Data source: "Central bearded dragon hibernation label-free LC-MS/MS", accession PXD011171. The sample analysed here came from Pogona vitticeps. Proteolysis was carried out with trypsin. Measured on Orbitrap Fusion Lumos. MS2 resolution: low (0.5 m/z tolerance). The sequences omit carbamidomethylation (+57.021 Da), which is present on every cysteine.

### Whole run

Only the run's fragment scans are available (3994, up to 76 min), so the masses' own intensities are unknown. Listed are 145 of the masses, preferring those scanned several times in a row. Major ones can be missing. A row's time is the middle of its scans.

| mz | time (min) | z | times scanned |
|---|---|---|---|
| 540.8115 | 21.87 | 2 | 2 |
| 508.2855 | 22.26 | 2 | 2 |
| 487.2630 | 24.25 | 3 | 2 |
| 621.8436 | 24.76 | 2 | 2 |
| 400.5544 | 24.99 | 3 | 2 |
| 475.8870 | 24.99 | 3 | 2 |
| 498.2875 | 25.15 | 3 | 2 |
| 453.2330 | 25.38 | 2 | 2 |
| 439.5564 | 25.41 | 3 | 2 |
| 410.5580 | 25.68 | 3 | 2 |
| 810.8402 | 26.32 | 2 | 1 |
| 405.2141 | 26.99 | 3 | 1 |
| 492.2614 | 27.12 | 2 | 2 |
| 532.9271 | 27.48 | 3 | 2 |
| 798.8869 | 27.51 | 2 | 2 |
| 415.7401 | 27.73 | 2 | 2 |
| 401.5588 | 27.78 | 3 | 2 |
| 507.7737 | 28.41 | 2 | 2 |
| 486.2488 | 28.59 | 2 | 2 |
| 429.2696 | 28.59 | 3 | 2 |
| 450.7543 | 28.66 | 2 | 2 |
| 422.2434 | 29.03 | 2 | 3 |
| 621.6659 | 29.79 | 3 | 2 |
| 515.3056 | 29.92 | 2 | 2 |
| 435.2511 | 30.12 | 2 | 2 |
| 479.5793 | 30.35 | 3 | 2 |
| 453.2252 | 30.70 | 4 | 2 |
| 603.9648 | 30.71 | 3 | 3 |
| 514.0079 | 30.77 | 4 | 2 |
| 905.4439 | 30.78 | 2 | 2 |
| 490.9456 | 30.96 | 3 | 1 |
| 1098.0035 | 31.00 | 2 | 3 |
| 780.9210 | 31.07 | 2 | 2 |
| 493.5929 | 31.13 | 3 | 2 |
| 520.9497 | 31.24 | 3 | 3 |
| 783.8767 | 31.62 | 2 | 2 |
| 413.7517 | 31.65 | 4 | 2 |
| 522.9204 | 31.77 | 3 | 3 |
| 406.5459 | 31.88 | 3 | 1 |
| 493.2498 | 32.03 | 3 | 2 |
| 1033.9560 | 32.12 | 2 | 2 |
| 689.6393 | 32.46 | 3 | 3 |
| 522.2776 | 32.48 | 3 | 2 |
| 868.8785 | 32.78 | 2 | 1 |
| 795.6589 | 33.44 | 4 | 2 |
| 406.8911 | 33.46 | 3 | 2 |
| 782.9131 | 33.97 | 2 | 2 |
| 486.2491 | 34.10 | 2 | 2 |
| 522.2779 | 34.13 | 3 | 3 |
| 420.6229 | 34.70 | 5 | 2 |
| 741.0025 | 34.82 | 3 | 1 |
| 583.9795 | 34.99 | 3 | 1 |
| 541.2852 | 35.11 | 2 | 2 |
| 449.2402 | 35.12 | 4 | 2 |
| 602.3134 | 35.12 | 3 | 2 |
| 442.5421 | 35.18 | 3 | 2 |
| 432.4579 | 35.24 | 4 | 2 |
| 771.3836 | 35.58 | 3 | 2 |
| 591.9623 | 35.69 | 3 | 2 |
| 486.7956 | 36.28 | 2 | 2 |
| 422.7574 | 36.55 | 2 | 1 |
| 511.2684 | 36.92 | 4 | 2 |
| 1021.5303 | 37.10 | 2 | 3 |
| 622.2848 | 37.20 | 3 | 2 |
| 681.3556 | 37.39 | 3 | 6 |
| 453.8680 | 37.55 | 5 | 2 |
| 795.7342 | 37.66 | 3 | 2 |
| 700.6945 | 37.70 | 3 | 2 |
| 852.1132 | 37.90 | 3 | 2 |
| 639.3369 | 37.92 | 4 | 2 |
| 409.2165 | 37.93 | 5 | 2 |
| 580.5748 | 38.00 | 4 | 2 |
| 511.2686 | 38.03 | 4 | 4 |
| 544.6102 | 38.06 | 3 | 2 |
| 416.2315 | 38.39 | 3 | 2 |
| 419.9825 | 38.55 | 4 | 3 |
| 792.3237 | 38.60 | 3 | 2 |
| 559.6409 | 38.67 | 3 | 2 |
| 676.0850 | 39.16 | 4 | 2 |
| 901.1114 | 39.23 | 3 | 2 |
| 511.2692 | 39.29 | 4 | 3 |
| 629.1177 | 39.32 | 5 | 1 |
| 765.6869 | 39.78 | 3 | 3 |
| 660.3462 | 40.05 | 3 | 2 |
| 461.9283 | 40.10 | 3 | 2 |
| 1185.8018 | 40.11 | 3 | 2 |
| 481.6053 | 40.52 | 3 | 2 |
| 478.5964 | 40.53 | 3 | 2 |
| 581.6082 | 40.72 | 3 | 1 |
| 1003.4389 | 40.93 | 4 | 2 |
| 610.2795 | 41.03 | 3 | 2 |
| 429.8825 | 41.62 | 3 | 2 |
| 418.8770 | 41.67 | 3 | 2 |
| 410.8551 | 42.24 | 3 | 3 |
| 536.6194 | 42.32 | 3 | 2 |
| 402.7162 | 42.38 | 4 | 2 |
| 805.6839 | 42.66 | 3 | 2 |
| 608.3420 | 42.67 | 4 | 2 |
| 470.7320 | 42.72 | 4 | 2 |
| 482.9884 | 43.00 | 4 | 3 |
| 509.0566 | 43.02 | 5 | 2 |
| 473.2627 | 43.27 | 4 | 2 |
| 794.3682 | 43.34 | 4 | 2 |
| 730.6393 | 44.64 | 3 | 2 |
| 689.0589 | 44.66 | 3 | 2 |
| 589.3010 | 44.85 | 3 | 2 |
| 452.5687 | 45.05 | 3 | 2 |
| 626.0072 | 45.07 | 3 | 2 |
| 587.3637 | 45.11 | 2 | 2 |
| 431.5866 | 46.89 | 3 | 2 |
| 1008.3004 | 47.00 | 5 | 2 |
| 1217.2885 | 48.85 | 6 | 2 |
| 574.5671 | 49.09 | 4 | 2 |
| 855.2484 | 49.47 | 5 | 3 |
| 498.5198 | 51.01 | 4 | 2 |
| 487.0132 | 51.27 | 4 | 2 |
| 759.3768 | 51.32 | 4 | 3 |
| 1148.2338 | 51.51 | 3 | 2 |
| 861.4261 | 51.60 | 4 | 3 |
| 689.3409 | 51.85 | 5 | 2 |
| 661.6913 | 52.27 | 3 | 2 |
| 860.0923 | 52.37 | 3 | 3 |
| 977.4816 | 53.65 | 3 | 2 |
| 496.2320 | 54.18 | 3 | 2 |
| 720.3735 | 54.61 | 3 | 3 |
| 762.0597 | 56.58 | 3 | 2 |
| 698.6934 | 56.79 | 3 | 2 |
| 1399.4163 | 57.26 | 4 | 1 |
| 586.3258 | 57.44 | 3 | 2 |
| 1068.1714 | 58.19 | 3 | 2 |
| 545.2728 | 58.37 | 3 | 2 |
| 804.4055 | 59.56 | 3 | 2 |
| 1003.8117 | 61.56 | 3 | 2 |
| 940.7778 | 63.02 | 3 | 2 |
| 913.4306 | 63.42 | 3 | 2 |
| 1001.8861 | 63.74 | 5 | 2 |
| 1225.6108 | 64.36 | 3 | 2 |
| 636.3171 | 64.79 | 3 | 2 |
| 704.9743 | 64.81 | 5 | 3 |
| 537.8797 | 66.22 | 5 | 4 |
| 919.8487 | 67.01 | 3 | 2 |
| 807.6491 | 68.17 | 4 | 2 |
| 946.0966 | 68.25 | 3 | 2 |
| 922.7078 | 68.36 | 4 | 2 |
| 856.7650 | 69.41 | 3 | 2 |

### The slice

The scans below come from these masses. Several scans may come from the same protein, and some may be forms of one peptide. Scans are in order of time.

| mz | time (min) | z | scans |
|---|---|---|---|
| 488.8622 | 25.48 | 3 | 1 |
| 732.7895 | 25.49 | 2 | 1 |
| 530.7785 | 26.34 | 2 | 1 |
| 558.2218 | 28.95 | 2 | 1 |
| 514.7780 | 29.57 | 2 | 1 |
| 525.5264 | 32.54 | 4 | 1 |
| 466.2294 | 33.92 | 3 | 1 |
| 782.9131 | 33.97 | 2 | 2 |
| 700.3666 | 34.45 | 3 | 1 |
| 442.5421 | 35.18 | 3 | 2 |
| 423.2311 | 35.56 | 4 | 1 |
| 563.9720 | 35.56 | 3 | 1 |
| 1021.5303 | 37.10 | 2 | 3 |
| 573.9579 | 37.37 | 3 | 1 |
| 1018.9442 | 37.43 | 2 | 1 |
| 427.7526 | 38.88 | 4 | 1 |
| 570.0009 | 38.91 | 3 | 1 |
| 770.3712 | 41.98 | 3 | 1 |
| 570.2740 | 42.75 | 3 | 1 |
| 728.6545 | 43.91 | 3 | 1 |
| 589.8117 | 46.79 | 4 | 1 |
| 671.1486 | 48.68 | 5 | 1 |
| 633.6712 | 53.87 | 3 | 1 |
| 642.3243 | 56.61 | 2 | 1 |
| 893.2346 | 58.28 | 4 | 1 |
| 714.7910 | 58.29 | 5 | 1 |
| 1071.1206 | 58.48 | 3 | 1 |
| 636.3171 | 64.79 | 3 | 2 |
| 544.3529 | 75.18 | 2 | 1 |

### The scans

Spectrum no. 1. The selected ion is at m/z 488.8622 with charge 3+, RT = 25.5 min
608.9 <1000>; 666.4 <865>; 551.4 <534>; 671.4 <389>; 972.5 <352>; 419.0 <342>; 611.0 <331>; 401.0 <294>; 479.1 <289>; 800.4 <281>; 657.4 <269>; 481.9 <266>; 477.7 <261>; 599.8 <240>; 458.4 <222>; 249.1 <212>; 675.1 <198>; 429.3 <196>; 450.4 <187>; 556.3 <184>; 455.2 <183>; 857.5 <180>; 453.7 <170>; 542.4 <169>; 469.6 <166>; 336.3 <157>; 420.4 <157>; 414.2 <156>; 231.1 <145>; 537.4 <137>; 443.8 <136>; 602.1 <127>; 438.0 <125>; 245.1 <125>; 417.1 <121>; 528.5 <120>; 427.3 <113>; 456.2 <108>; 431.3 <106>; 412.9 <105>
Ion assignments:
y2: 249.1
b4: 427.3
b5: 556.3
b6: 671.4
b6(2+): 336.3
b7: 800.4
b7(2+): 401.0
b8: 857.5
b8(2+): 429.3
b9: 972.5
b10(2+): 551.4
b11(2+): 608.9
b12(2+): 666.4
y2-H2O: 231.1
b8-H2O(2+): 420.4
b10-H2O(2+): 542.4
b11-H2O(2+): 599.8
b12-H2O(2+): 657.4
Candidate: KRAAEDEGDEDDD
How sure: 99%

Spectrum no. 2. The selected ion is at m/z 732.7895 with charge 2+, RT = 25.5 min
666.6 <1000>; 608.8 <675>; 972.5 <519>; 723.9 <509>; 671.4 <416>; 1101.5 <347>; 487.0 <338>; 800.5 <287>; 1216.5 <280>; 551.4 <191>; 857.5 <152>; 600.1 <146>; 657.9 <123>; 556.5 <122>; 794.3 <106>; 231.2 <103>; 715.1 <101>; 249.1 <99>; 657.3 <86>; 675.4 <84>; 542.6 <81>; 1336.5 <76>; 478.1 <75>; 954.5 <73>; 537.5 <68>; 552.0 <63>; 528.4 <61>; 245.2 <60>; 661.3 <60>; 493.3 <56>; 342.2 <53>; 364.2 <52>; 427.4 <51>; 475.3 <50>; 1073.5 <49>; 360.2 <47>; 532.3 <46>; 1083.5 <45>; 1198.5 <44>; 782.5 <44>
Same neutral mass as scan 1, in a different charge state and at about the same time. Recurring here: scan 1's b6, b7, b8, b9, b10(2+), b11(2+), b12(2+) and y2.
Ion assignments:
y2: 249.1
y3: 364.2
y4: 493.3
y7: 794.3
y12: 1336.5
b4: 427.4
b5: 556.5
b6: 671.4
b7: 800.5
b8: 857.5
b9: 972.5
b9(2+): 487.0
b10: 1101.5
b10(2+): 551.4
b11: 1216.5
b11(2+): 608.8
b12(2+): 666.6
y2-H2O: 231.2
y4-H2O: 475.3
b7-H2O: 782.5
b9-H2O: 954.5
b10-H2O: 1083.5
b11-H2O: 1198.5
b12-H2O(2+): 657.3
a5: 528.4
a10: 1073.5
parent-H2O(2+): 723.9
Candidate: KRAAEDEGDEDDD
How sure: 99%

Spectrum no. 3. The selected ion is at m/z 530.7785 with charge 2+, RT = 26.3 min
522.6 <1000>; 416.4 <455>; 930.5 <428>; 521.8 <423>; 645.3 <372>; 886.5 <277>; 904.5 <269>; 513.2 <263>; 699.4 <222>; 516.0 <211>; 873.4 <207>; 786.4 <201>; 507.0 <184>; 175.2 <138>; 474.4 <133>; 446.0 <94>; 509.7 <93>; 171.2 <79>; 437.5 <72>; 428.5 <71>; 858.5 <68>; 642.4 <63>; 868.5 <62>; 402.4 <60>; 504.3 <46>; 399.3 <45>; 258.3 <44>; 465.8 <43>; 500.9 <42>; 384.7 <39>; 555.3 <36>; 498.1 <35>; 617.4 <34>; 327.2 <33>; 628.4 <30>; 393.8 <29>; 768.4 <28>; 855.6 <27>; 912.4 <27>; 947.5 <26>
Ion assignments:
y1: 175.2
y4: 416.4
y9(2+): 446.0
y10: 947.5
y10(2+): 474.4
b2: 171.2
b3: 258.3
b7: 645.3
b10: 886.5
y5-NH3: 555.3
y6-NH3: 642.4
y7-NH3: 699.4
y8-NH3: 786.4
y9-NH3: 873.4
y10-NH3: 930.5
b4-H2O: 327.2
b7-NH3: 628.4
b10-H2O: 868.5
a7: 617.4
a10: 858.5
parent-H2O(2+): 521.8
Candidate: LGSSGSRPGSR
How sure: 99%

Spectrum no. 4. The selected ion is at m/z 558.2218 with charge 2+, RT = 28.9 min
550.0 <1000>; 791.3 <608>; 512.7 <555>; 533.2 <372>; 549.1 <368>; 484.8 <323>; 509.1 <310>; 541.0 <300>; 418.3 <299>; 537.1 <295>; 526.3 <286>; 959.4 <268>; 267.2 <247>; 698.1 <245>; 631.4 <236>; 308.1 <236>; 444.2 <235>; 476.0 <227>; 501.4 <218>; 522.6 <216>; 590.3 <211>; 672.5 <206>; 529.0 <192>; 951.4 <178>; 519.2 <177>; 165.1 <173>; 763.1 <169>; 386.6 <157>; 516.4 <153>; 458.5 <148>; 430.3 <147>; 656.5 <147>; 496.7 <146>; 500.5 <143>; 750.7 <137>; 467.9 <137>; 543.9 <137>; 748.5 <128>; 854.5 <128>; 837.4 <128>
Ion assignments:
y3: 418.3
y4: 533.2
y4(2+): 267.2
y7(2+): 484.8
b2: 308.1
b3: 467.9
b5: 698.1
y7-NH3: 951.4
parent-H2O(2+): 549.1
Candidate: FCCDDRSR
How sure: 90%

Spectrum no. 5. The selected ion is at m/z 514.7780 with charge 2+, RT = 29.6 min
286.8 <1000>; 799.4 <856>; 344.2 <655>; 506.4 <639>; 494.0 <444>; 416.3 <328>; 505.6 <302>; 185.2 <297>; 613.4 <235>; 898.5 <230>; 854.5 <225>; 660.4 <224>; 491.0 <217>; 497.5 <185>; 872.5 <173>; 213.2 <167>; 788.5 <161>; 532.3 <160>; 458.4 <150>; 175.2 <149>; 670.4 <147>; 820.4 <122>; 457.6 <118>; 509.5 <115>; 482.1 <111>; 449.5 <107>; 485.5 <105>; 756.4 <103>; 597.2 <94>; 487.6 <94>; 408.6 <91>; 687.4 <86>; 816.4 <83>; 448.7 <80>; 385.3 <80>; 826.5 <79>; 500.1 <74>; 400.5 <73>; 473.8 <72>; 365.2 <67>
Ion assignments:
y1: 175.2
y4: 416.3
y5(2+): 286.8
y6: 687.4
y6(2+): 344.2
y7: 816.4
y8(2+): 458.4
b2: 213.2
b5: 613.4
b8: 854.5
y6-NH3: 670.4
y7-NH3: 799.4
y8-NH3: 898.5
a2: 185.2
a8: 826.5
parent-H2O(2+): 505.6
Candidate: LVEDRPGSR
How sure: 99%

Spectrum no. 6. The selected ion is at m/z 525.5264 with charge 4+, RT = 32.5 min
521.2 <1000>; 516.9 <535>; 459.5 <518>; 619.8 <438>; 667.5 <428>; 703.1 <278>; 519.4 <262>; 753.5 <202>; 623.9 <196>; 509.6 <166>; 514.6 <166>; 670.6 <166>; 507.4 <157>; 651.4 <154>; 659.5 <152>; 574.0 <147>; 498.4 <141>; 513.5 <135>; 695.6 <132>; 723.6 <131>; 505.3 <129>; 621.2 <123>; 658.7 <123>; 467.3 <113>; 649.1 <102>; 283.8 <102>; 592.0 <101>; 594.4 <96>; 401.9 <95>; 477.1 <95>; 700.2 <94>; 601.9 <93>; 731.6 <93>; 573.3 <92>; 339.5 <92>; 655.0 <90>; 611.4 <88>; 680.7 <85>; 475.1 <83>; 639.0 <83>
Ion assignments:
y8(2+): 459.5
y9(2+): 516.9
y10(2+): 573.3
y11(2+): 623.9
y12(2+): 667.5
y13(2+): 703.1
y14(2+): 753.5
b6: 594.4
b12(2+): 592.0
b5-H2O: 505.3
parent-H2O(4+): 521.2
Candidate: HGSKLATASTIDHARHGSPR
How sure: 90%

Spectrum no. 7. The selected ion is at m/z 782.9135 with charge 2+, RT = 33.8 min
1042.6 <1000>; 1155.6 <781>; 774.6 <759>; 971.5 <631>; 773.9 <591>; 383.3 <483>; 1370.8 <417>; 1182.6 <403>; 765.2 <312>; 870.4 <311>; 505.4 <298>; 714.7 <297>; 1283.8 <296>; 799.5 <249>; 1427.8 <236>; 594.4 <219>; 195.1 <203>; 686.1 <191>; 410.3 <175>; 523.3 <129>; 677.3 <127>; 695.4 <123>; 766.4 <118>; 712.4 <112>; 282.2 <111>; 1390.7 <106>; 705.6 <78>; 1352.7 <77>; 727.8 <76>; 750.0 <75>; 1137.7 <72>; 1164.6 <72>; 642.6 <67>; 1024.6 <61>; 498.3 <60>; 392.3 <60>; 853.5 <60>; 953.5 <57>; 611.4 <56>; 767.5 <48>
Ion assignments:
y3: 383.3
y4: 498.3
y5: 611.4
y6: 712.4
y7: 799.5
y8: 870.4
y9: 971.5
y10: 1042.6
y11: 1155.6
y12: 1283.8
y12(2+): 642.6
y13: 1370.8
y13(2+): 686.1
y14: 1427.8
y14(2+): 714.7
b2: 195.1
b3: 282.2
b4: 410.3
b5: 523.3
b6: 594.4
b7: 695.4
b12: 1182.6
b14: 1390.7
y9-H2O: 953.5
y10-H2O: 1024.6
y11-H2O: 1137.7
y13-H2O: 1352.7
y14-H2O(2+): 705.6
b4-H2O: 392.3
b5-H2O: 505.4
b12-H2O: 1164.6
parent-H2O(2+): 773.9
Candidate: HGSKLATASTIDHAR
How sure: 99%

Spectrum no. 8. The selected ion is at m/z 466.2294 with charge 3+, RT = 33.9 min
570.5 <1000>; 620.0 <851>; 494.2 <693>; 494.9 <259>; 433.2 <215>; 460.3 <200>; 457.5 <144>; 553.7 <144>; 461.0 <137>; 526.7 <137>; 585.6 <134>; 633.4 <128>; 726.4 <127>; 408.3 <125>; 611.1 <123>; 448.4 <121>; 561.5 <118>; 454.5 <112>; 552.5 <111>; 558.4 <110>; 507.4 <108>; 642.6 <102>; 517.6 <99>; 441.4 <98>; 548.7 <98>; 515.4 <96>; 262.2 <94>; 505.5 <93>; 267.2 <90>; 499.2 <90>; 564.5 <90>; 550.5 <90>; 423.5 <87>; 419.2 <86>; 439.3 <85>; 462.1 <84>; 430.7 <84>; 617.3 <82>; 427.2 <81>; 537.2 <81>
Ion assignments:
y4: 408.3
y5: 507.4
y9(2+): 526.7
y10(2+): 570.5
y11(2+): 620.0
Candidate: GTVSEREMVSSSK
How sure: 99%

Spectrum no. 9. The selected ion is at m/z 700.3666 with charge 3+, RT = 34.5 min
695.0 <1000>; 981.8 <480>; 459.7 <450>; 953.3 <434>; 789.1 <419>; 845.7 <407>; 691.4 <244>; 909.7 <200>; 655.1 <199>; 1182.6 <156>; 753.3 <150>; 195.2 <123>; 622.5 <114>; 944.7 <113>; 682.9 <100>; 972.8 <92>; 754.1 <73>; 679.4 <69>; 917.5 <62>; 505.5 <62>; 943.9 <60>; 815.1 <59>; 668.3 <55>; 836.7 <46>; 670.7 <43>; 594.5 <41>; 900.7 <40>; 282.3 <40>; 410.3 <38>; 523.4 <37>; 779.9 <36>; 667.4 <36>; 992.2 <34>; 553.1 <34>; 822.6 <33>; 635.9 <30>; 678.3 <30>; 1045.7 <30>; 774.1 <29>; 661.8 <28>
The same neutral mass as scan 6, at another charge, but 2 min later. Recurring here: scan 6's b6, y8(2+) and y14(2+).
Ion assignments:
y8: 917.5
y8(2+): 459.7
y14(2+): 753.3
y15(2+): 789.1
y16(2+): 845.7
y17(2+): 909.7
y18(2+): 953.3
y18(3+): 635.9
y19(2+): 981.8
y19(3+): 655.1
b2: 195.2
b3: 282.3
b4: 410.3
b5: 523.4
b6: 594.5
b12: 1182.6
b15(2+): 774.1
y6-H2O: 691.4
y15-H2O(2+): 779.9
y19-H2O(2+): 972.8
Candidate: HGSKLATASTIDHARHGSPR
How sure: 99%

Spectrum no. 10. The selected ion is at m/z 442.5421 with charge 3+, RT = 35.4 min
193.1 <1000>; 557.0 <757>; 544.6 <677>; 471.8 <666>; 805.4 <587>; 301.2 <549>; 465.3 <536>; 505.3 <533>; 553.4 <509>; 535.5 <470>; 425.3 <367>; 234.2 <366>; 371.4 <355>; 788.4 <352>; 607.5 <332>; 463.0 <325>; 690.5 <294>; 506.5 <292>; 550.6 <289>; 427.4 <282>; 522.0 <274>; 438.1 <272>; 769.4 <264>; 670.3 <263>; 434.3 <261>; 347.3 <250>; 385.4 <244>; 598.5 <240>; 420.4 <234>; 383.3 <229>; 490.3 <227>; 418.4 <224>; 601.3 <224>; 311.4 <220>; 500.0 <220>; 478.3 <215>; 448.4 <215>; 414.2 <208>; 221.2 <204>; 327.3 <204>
Ion assignments:
y2: 234.2
y4: 448.4
y5: 505.3
y7: 690.5
y8: 805.4
y9(2+): 471.8
y10(2+): 553.4
b2: 221.2
b9(2+): 490.3
a2: 193.1
y3 or b6(2+): 347.3
Candidate: GYYHDGQGTLSK
How sure: 99%

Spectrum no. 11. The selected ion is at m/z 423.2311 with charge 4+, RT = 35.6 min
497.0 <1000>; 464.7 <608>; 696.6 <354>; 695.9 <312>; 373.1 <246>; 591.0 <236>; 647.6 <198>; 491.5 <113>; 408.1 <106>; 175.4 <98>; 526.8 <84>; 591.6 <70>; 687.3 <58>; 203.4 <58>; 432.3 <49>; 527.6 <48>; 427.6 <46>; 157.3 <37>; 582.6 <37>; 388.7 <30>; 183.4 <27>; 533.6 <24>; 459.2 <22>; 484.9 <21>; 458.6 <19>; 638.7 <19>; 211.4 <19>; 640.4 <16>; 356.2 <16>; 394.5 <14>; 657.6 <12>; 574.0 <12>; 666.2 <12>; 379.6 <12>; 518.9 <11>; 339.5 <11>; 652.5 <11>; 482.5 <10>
Ion assignments:
y1: 175.4
y9(2+): 491.5
y10(2+): 526.8
y11(2+): 591.0
y12(2+): 647.6
y13(2+): 695.9
y13(3+): 464.7
y14(3+): 497.0
b2: 203.4
Candidate: TTPPLQAKGRGSSFSR
How sure: 99%

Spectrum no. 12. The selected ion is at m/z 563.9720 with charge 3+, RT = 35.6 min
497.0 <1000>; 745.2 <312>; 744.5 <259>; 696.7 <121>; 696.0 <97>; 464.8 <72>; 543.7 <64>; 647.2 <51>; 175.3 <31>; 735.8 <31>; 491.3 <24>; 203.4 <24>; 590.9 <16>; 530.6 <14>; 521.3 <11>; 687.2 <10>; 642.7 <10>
The same neutral mass as scan 11, in a different charge state and at about the same time. The peaks in common include that scan's y9(2+), y12(2+), y13(2+) and y14(3+).
Ion assignments:
y9(2+): 491.3
y12(2+): 647.2
y13(2+): 696.0
y14(2+): 744.5
y14(3+): 497.0
Candidate: TTPPLQAKGRGSSFSR
How sure: 90%

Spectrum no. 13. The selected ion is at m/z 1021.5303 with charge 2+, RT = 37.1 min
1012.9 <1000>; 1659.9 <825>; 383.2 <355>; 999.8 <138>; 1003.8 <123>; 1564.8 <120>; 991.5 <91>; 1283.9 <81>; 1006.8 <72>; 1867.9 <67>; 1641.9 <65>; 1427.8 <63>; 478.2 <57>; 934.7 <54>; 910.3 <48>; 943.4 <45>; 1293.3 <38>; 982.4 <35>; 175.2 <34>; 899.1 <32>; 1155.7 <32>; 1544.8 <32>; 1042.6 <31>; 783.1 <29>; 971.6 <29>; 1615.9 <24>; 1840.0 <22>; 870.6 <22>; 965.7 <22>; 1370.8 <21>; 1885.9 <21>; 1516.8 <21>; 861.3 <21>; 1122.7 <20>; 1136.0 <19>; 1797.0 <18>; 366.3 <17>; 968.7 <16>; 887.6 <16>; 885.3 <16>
Compared with scan 7, the neutral mass is about 477.23 Da heavier. Recurring here: that scan's y3, y9, y10, y12, y13 and y14. Shifted by that mass: scan 7's b4 to 887.6 (b8 here), b12 to 1659.9 (b16 here).
Ion assignments:
y3: 383.2
y9: 971.6
y10: 1042.6
y12: 1283.9
y13: 1370.8
y14: 1427.8
y15: 1564.8
y15(2+): 783.1
b4: 478.2
b8: 887.6
b15: 1544.8
b16: 1659.9
b17: 1797.0
b17(2+): 899.1
y3-NH3: 366.3
b9-H2O: 982.4
b16-H2O: 1641.9
a15: 1516.8
a18: 1840.0
parent-H2O(2+): 1012.9
Candidate: SSFRHGSKLATASTIDHAR
How sure: 99%

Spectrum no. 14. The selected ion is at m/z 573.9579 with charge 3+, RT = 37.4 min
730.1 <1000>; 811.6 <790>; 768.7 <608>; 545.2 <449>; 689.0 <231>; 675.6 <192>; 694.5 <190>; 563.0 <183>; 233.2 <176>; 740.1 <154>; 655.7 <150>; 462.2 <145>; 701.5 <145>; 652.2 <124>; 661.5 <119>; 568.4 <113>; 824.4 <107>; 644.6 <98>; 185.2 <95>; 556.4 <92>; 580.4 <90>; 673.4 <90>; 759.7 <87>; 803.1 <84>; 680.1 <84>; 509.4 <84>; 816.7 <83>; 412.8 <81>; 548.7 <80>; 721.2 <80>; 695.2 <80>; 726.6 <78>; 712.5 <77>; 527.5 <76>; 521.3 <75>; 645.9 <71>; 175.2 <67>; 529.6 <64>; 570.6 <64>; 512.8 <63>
Ion assignments:
y1: 175.2
y5: 509.4
y6: 580.4
y8: 824.4
y8(2+): 412.8
y13(2+): 675.6
y14(2+): 740.1
y15(2+): 768.7
y15(3+): 512.8
y16(3+): 545.2
b2: 185.2
parent-H2O(3+): 568.4
Candidate: SPGEGSRPKPFAGGGYR
How sure: 99%

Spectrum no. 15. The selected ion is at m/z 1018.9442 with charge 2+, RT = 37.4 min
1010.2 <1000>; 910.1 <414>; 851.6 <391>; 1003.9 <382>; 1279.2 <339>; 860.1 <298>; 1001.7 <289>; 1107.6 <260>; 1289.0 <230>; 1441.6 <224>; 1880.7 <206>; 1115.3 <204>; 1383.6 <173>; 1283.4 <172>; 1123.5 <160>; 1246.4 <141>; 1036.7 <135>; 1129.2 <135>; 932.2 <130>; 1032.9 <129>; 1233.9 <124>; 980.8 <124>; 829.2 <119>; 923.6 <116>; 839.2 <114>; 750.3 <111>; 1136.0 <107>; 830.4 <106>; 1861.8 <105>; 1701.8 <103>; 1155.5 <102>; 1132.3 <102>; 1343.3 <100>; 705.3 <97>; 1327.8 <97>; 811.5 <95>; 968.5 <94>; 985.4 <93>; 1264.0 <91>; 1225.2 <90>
Ion assignments:
y10: 923.6
y18(2+): 811.5
y19(2+): 860.1
b9: 750.3
y7-NH3: 705.3
y13-NH3: 1107.6
y16-H2O: 1383.6
y17-NH3: 1441.6
y21(2+) or b22(2+): 932.2
parent-H2O(2+): 1010.2
Candidate: SSGSPYGGGYGSGGGSGGYGGRR
How sure: 90%

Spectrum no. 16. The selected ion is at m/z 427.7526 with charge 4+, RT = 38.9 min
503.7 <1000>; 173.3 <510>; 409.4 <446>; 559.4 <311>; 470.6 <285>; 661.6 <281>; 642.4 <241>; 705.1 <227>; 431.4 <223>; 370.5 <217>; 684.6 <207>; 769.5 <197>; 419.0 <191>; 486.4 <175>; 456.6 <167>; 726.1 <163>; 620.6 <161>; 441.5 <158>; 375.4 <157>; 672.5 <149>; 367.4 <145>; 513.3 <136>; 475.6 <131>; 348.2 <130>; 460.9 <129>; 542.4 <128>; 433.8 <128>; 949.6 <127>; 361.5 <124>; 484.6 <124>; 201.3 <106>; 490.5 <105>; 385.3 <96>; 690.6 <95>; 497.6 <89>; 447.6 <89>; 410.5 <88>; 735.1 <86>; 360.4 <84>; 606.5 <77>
Ion assignments:
y3: 360.4
y4: 431.4
y5: 559.4
y6: 672.5
y7: 769.5
y7(2+): 385.3
y8(2+): 433.8
y9(2+): 484.6
y12(2+): 661.6
y12(3+): 441.5
y13(2+): 705.1
y14(3+): 503.7
b2: 201.3
y5-NH3: 542.4
a2: 173.3
b9(2+) or y13(3+): 470.6
Candidate: SIVSPRTTPPLQAKGR
How sure: 99%

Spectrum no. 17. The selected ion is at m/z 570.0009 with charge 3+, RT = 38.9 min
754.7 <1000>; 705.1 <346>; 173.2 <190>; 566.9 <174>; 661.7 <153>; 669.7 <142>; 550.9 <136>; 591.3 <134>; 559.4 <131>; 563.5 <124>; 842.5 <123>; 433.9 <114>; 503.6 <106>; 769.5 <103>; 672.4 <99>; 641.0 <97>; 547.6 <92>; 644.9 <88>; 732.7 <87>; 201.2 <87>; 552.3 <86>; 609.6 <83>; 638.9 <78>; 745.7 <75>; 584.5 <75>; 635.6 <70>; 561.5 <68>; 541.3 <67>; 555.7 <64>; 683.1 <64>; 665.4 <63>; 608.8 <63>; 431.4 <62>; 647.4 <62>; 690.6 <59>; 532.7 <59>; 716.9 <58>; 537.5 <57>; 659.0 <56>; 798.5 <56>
The same neutral mass as scan 16, in a different charge state and at about the same time. The peaks in common include scan 16's y4, y5, y6, y7, y8(2+), y12(2+), y13(2+) and y14(3+).
Ion assignments:
y4: 431.4
y5: 559.4
y6: 672.4
y7: 769.5
y8(2+): 433.9
y12(2+): 661.7
y13(2+): 705.1
y14(2+): 754.7
y14(3+): 503.6
b2: 201.2
b8: 842.5
a2: 173.2
Candidate: SIVSPRTTPPLQAKGR
How sure: 99%

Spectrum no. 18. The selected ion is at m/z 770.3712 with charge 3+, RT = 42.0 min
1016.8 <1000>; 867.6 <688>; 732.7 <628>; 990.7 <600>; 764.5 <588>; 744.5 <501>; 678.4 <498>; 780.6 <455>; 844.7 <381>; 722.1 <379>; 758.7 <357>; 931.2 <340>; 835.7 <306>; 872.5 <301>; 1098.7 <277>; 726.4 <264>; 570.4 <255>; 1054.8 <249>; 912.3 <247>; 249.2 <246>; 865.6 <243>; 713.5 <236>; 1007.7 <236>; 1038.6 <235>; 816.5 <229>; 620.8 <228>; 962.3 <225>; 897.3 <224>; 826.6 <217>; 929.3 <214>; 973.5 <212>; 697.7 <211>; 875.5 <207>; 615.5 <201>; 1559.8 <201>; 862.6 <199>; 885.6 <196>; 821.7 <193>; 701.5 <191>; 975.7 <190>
Ion assignments:
y5: 570.4
y8: 867.6
y16(2+): 821.7
y19(2+): 962.3
y20(2+): 990.7
y21(2+): 1054.8
y22(3+): 732.7
b15(2+): 722.1
b20(2+): 975.7
parent-H2O(3+): 764.5
Candidate: NSQGGHSRNSSGGSEPSLPNLAR
How sure: 90%

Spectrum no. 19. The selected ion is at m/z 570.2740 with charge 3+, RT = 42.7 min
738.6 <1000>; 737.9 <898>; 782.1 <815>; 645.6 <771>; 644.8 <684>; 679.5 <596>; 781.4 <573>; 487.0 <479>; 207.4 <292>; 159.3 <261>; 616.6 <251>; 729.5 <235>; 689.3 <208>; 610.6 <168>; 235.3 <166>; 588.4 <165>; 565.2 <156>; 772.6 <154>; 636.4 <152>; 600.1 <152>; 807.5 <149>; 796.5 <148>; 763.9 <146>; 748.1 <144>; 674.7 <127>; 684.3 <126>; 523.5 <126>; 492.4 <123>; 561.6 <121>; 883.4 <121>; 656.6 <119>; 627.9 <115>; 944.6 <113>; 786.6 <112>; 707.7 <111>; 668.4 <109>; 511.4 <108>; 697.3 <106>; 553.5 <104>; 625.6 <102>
Ion assignments:
y5: 511.4
y7: 679.5
y8: 807.5
y9: 944.6
y10(2+): 523.5
y12(2+): 616.6
y13(2+): 644.8
y14(2+): 737.9
y14(3+): 492.4
y15(2+): 781.4
b2: 235.3
b11(2+): 600.1
a2: 207.4
immonium W: 159.3
Candidate: FSWGGETHKPAYGSGK
How sure: 99%

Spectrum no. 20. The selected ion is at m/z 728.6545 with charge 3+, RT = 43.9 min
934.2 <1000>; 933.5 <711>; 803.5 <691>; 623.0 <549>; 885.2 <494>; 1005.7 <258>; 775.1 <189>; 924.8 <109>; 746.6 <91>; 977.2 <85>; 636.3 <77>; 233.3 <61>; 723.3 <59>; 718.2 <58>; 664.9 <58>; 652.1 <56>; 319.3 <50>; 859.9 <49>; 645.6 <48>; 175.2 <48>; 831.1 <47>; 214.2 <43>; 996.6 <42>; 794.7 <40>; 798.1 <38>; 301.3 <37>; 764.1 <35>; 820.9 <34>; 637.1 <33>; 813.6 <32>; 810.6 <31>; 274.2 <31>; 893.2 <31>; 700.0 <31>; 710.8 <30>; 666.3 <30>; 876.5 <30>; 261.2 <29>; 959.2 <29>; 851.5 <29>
Ion assignments:
y15(2+): 718.2
y16(2+): 746.6
y17(2+): 775.1
y18(2+): 803.5
y19(2+): 885.2
y20(2+): 933.5
y20(3+): 623.0
y21(2+): 977.2
y22(2+): 1005.7
b2: 175.2
b4: 319.3
y8-H2O: 851.5
y20-H2O(2+): 924.8
b3-H2O: 214.2
b4-H2O: 301.3
Candidate: SSGSPYGGGYGSGGGSGGYGGRRF
How sure: 90%

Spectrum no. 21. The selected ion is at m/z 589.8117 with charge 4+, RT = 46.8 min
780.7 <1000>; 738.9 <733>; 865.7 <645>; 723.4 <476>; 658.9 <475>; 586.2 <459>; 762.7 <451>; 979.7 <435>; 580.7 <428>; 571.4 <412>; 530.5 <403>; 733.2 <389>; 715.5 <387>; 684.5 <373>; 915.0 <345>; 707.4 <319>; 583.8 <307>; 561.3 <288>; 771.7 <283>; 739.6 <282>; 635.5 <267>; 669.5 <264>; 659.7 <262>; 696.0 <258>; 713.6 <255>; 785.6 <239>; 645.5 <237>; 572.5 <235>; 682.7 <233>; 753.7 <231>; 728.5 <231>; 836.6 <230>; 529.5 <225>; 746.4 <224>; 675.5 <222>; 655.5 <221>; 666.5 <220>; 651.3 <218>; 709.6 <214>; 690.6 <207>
Ion assignments:
y5: 635.5
y11(2+): 658.9
y12(2+): 723.4
y13(2+): 780.7
y15(2+): 865.7
y16(2+): 915.0
y17(2+): 979.7
y20(3+): 738.9
y21(3+): 762.7
b8: 684.5
Candidate: AAAGKEVGLNEEEPRVAPYSLR
How sure: 99%

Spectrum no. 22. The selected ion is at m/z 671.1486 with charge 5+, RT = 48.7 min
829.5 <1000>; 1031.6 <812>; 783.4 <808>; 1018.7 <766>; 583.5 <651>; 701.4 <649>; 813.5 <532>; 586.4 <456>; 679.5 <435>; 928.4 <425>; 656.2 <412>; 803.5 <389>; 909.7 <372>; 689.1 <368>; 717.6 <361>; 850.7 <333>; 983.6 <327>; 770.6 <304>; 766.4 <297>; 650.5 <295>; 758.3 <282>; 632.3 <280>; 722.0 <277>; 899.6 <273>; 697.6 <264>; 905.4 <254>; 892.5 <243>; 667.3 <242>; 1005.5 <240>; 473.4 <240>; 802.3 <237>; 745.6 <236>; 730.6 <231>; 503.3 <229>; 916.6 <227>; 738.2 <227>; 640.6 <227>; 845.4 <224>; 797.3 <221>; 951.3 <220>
Ion assignments:
y10: 1031.6
y19(2+): 1018.7
y19(3+): 679.5
y21(3+): 766.4
b4: 473.4
b5: 586.4
b6: 701.4
b7: 829.5
b8: 928.4
Candidate: RQSTIDQVQFIPGHHPTQHLPTGSKNEVTV
How sure: 90%

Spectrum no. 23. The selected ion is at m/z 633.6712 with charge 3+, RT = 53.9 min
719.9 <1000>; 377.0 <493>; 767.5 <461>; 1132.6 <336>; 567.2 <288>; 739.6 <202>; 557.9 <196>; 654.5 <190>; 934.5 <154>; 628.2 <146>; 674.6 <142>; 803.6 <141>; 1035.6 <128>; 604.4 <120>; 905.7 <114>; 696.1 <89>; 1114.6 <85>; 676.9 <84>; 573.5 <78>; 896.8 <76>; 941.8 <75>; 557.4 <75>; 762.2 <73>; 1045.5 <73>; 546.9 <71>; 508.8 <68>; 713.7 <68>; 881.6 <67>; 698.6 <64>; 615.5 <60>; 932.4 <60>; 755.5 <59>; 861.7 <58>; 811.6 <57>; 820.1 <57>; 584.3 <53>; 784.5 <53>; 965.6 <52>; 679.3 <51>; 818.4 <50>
Ion assignments:
y5: 573.5
y6: 674.6
y7: 803.6
y8: 934.5
y9: 1035.6
y10: 1132.6
y10(2+): 567.2
b5: 557.4
b6: 654.5
b7: 767.5
b9: 965.6
y10-H2O(2+): 557.9
y16-H2O(2+): 905.7
b13-H2O(2+): 698.6
a7: 739.6
b11-H2O(2+) or y16-H2O(3+): 604.4
Candidate: ARLTDPIPTMETSITPR
How sure: 99%

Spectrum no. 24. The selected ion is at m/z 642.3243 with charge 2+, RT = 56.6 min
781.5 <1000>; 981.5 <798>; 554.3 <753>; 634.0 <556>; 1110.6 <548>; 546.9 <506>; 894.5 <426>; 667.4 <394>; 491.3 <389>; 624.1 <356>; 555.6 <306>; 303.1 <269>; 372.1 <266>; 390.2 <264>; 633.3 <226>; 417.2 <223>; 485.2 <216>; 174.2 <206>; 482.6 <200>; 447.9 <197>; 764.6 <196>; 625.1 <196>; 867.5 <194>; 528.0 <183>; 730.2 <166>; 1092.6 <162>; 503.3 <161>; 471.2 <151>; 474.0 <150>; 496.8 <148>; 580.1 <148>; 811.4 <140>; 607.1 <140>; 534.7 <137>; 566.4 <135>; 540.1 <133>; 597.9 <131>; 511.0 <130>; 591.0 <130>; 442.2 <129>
Ion assignments:
y3: 417.2
y4: 554.3
y5: 667.4
y6: 781.5
y7: 894.5
y7(2+): 447.9
y8: 981.5
y8(2+): 491.3
y9: 1110.6
b1: 174.2
b2: 303.1
b3: 390.2
b4: 503.3
b7: 867.5
y9-H2O: 1092.6
b3-H2O: 372.1
b4-H2O: 485.2
b9(2+) or y9(2+): 555.6
parent-H2O(2+): 633.3
Candidate: (+42.01)-MESLNLHLER
How sure: 99%

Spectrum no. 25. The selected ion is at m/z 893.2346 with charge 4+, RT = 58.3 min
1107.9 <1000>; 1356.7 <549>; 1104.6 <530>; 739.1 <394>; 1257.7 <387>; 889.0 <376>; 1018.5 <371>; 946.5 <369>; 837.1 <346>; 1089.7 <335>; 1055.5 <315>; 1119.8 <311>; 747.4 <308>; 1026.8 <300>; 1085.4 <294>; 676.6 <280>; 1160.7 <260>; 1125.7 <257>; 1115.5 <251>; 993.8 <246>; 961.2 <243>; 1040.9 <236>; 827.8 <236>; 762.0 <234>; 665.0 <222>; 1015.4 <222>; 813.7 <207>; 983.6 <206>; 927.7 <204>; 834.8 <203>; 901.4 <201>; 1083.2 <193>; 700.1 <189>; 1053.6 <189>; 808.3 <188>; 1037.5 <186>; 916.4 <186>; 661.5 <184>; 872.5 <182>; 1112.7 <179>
Ion assignments:
y7: 747.4
y10: 1018.5
y11: 1089.7
y12: 1160.7
y17(2+): 872.5
y18(2+): 916.4
y22(2+): 1107.9
y22(3+): 739.1
y33(3+): 1115.5
b10: 1053.6
b12: 1257.7
b13: 1356.7
b21(2+): 1085.4
b24(3+): 827.8
parent-H2O(4+): 889.0
Candidate: ILSDVTHSTVFGVPASKSTQLLQAAAAEASLNKSK
How sure: 90%

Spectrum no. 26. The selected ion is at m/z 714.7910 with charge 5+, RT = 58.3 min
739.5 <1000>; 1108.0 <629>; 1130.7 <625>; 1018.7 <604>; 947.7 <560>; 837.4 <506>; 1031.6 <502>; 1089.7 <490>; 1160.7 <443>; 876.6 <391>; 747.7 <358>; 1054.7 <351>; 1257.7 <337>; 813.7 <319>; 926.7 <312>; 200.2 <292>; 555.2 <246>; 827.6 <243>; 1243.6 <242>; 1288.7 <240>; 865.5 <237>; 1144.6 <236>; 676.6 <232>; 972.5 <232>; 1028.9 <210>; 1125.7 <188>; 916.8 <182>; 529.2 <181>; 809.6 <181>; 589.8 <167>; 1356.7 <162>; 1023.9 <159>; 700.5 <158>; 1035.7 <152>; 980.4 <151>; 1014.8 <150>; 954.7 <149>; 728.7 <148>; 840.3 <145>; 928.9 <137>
The same neutral mass as scan 25, in a different charge state and at about the same time. The peaks in common include scan 25's b12, b13, y7, y10, y11, y12 and y22(2+).
Ion assignments:
y6: 676.6
y7: 747.7
y8: 876.6
y9: 947.7
y10: 1018.7
y11: 1089.7
y12: 1160.7
y13: 1288.7
y19(2+): 980.4
y20(2+): 1023.9
y22(2+): 1108.0
y25(3+): 840.3
b9: 954.7
b12: 1257.7
b13: 1356.7
b20(2+): 1028.9
y20-H2O(2+): 1014.8
b10-H2O: 1035.7
Candidate: ILSDVTHSTVFGVPASKSTQLLQAAAAEASLNKSK
How sure: 99%

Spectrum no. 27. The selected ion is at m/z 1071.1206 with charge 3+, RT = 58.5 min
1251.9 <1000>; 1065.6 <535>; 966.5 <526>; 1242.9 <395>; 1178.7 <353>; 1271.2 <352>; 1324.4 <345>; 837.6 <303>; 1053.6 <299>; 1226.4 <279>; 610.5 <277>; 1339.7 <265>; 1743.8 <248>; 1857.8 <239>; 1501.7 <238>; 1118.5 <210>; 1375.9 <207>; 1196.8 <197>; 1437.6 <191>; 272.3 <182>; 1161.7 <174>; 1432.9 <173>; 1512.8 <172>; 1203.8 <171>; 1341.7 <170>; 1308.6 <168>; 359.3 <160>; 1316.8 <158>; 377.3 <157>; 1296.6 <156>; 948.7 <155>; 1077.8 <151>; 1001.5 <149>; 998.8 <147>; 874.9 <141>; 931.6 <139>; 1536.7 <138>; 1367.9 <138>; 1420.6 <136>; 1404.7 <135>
Ion assignments:
y5: 610.5
y7: 837.6
y8: 966.5
y9: 1065.6
y10: 1178.7
y11: 1341.7
y12: 1501.7
y15: 1743.8
y16: 1857.8
y18(2+): 1077.8
y21(2+): 1251.9
y23(2+): 1375.9
y10-NH3: 1161.7
y21-H2O(2+): 1242.9
Candidate: SVCDTFPSYCHNGGQCYLVENLGAFCR
How sure: 99%

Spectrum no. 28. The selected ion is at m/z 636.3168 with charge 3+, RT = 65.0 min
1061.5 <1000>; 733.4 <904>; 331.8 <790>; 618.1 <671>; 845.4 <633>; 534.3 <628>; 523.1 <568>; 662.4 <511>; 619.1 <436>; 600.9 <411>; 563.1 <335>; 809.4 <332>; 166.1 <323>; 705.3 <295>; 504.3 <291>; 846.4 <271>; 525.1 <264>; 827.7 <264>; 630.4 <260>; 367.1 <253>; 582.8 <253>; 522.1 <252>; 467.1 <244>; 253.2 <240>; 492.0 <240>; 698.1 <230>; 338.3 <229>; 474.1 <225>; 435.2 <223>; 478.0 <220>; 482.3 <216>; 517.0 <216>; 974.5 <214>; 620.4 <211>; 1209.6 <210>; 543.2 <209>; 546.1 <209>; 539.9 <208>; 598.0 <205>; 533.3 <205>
Ion assignments:
y1: 166.1
y2: 253.2
y7: 845.4
y8: 974.5
y9: 1061.5
b3: 338.3
b4: 435.2
b5: 534.3
b6: 662.4
b6(2+): 331.8
b7: 733.4
b7(2+): 367.1
b9(2+): 467.1
b11: 1209.6
parent-H2O(3+): 630.4
Candidate: HISPVQALSEFKAMDSF
How sure: 99%

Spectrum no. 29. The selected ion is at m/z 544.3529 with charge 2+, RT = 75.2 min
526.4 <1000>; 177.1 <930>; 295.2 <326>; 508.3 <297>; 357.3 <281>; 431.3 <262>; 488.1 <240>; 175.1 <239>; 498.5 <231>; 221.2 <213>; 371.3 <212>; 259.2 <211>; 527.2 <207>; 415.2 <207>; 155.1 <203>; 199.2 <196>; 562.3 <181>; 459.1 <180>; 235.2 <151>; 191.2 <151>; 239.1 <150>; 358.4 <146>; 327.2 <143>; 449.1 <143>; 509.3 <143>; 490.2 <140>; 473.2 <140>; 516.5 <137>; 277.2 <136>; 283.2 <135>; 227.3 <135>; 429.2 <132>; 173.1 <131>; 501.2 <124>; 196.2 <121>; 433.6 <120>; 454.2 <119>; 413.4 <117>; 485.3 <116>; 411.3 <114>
Ion assignments:
y1: 175.1
y3: 431.3
Candidate: FLPSLVKKR
How sure: 90%

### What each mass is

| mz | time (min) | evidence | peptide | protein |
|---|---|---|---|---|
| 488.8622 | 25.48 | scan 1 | KRAAEDEGDEDDD | ANP32E |
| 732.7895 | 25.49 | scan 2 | KRAAEDEGDEDDD | ANP32E |
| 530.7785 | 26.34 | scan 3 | LGSSGSRPGSR | MBP |
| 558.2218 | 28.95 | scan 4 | FCCDDRSR | SHISA7 |
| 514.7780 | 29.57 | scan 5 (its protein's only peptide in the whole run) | LVEDRPGSR | SRSF4 (rests on one peptide) |
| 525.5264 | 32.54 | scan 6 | HGSKLATASTIDHARHGSPR | MBP |
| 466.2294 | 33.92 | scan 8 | GTVSEREMVSSSK | NBEA |
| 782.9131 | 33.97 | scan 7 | HGSKLATASTIDHAR | MBP |
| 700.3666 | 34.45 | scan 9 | HGSKLATASTIDHARHGSPR | MBP |
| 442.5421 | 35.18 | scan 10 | GYYHDGQGTLSK | MBP |
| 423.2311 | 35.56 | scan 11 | TTPPLQAKGRGSSFSR | MBP |
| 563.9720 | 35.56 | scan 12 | TTPPLQAKGRGSSFSR | MBP |
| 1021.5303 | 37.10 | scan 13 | SSFRHGSKLATASTIDHAR | MBP |
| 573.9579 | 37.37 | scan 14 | SPGEGSRPKPFAGGGYR | NSFL1C |
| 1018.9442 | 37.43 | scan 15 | SSGSPYGGGYGSGGGSGGYGGRR | HNRNPA3 |
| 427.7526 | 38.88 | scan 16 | SIVSPRTTPPLQAKGR | MBP |
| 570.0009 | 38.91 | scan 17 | SIVSPRTTPPLQAKGR | MBP |
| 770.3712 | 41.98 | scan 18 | NSQGGHSRNSSGGSEPSLPNLAR | AAK1 |
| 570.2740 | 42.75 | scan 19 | FSWGGETHKPAYGSGK | MBP |
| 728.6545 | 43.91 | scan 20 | SSGSPYGGGYGSGGGSGGYGGRRF | HNRNPA3 |
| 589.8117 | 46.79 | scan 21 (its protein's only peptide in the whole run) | AAAGKEVGLNEEEPRVAPYSLR | Torsin-1A-interacting protein 1 (A0A6J0TEG4) (rests on one peptide) |
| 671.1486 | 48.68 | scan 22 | RQSTIDQVQFIPGHHPTQHLPTGSKNEVTV | SHISA7 |
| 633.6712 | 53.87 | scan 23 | ARLTDPIPTMETSITPR | AAK1 |
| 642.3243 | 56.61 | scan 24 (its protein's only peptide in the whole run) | (+42.01)-MESLNLHLER | Rap1 GTPase-GDP dissociation stimulator 1-like (A0A6J0UFI8) (rests on one peptide) |
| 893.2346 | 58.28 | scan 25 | ILSDVTHSTVFGVPASKSTQLLQAAAAEASLNKSK | AAK1 |
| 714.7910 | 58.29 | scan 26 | ILSDVTHSTVFGVPASKSTQLLQAAAAEASLNKSK | AAK1 |
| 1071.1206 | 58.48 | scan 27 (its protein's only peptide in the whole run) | SVCDTFPSYCHNGGQCYLVENLGAFCR | CSPG5 (rests on one peptide) |
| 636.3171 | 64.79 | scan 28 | HISPVQALSEFKAMDSF | CTNNA2 |
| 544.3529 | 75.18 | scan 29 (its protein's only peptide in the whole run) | FLPSLVKKR | URB1 (rests on one peptide) |

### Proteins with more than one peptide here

- Scans 3, 6, 7, 9, 10, 11, 12, 13, 16, 17 and 19: 8 peptides of Myelin basic protein (MBP, A0ABM5GB16). These scans cover residues 141-164, 239-276, 289-300 and 304-314 of its 322 residues.
- Scans 4 and 22: 2 peptides of Protein shisa-7 (SHISA7, A0A6J0U5H7). These scans cover residues 103-110 and 487-516 of its 516 residues.
- Scans 15 and 20: 2 peptides of Heterogeneous nuclear ribonucleoprotein A3 isoform X1 (HNRNPA3, A0ABM5EU15). These scans cover residues 353-376 of its 376 residues.
- Scans 18, 23, 25 and 26: 3 peptides of AP2-associated protein kinase 1 isoform X2 (AAK1, A0ABM5EP56). These scans cover residues 352-368, 637-671 and 930-952 of its 963 residues.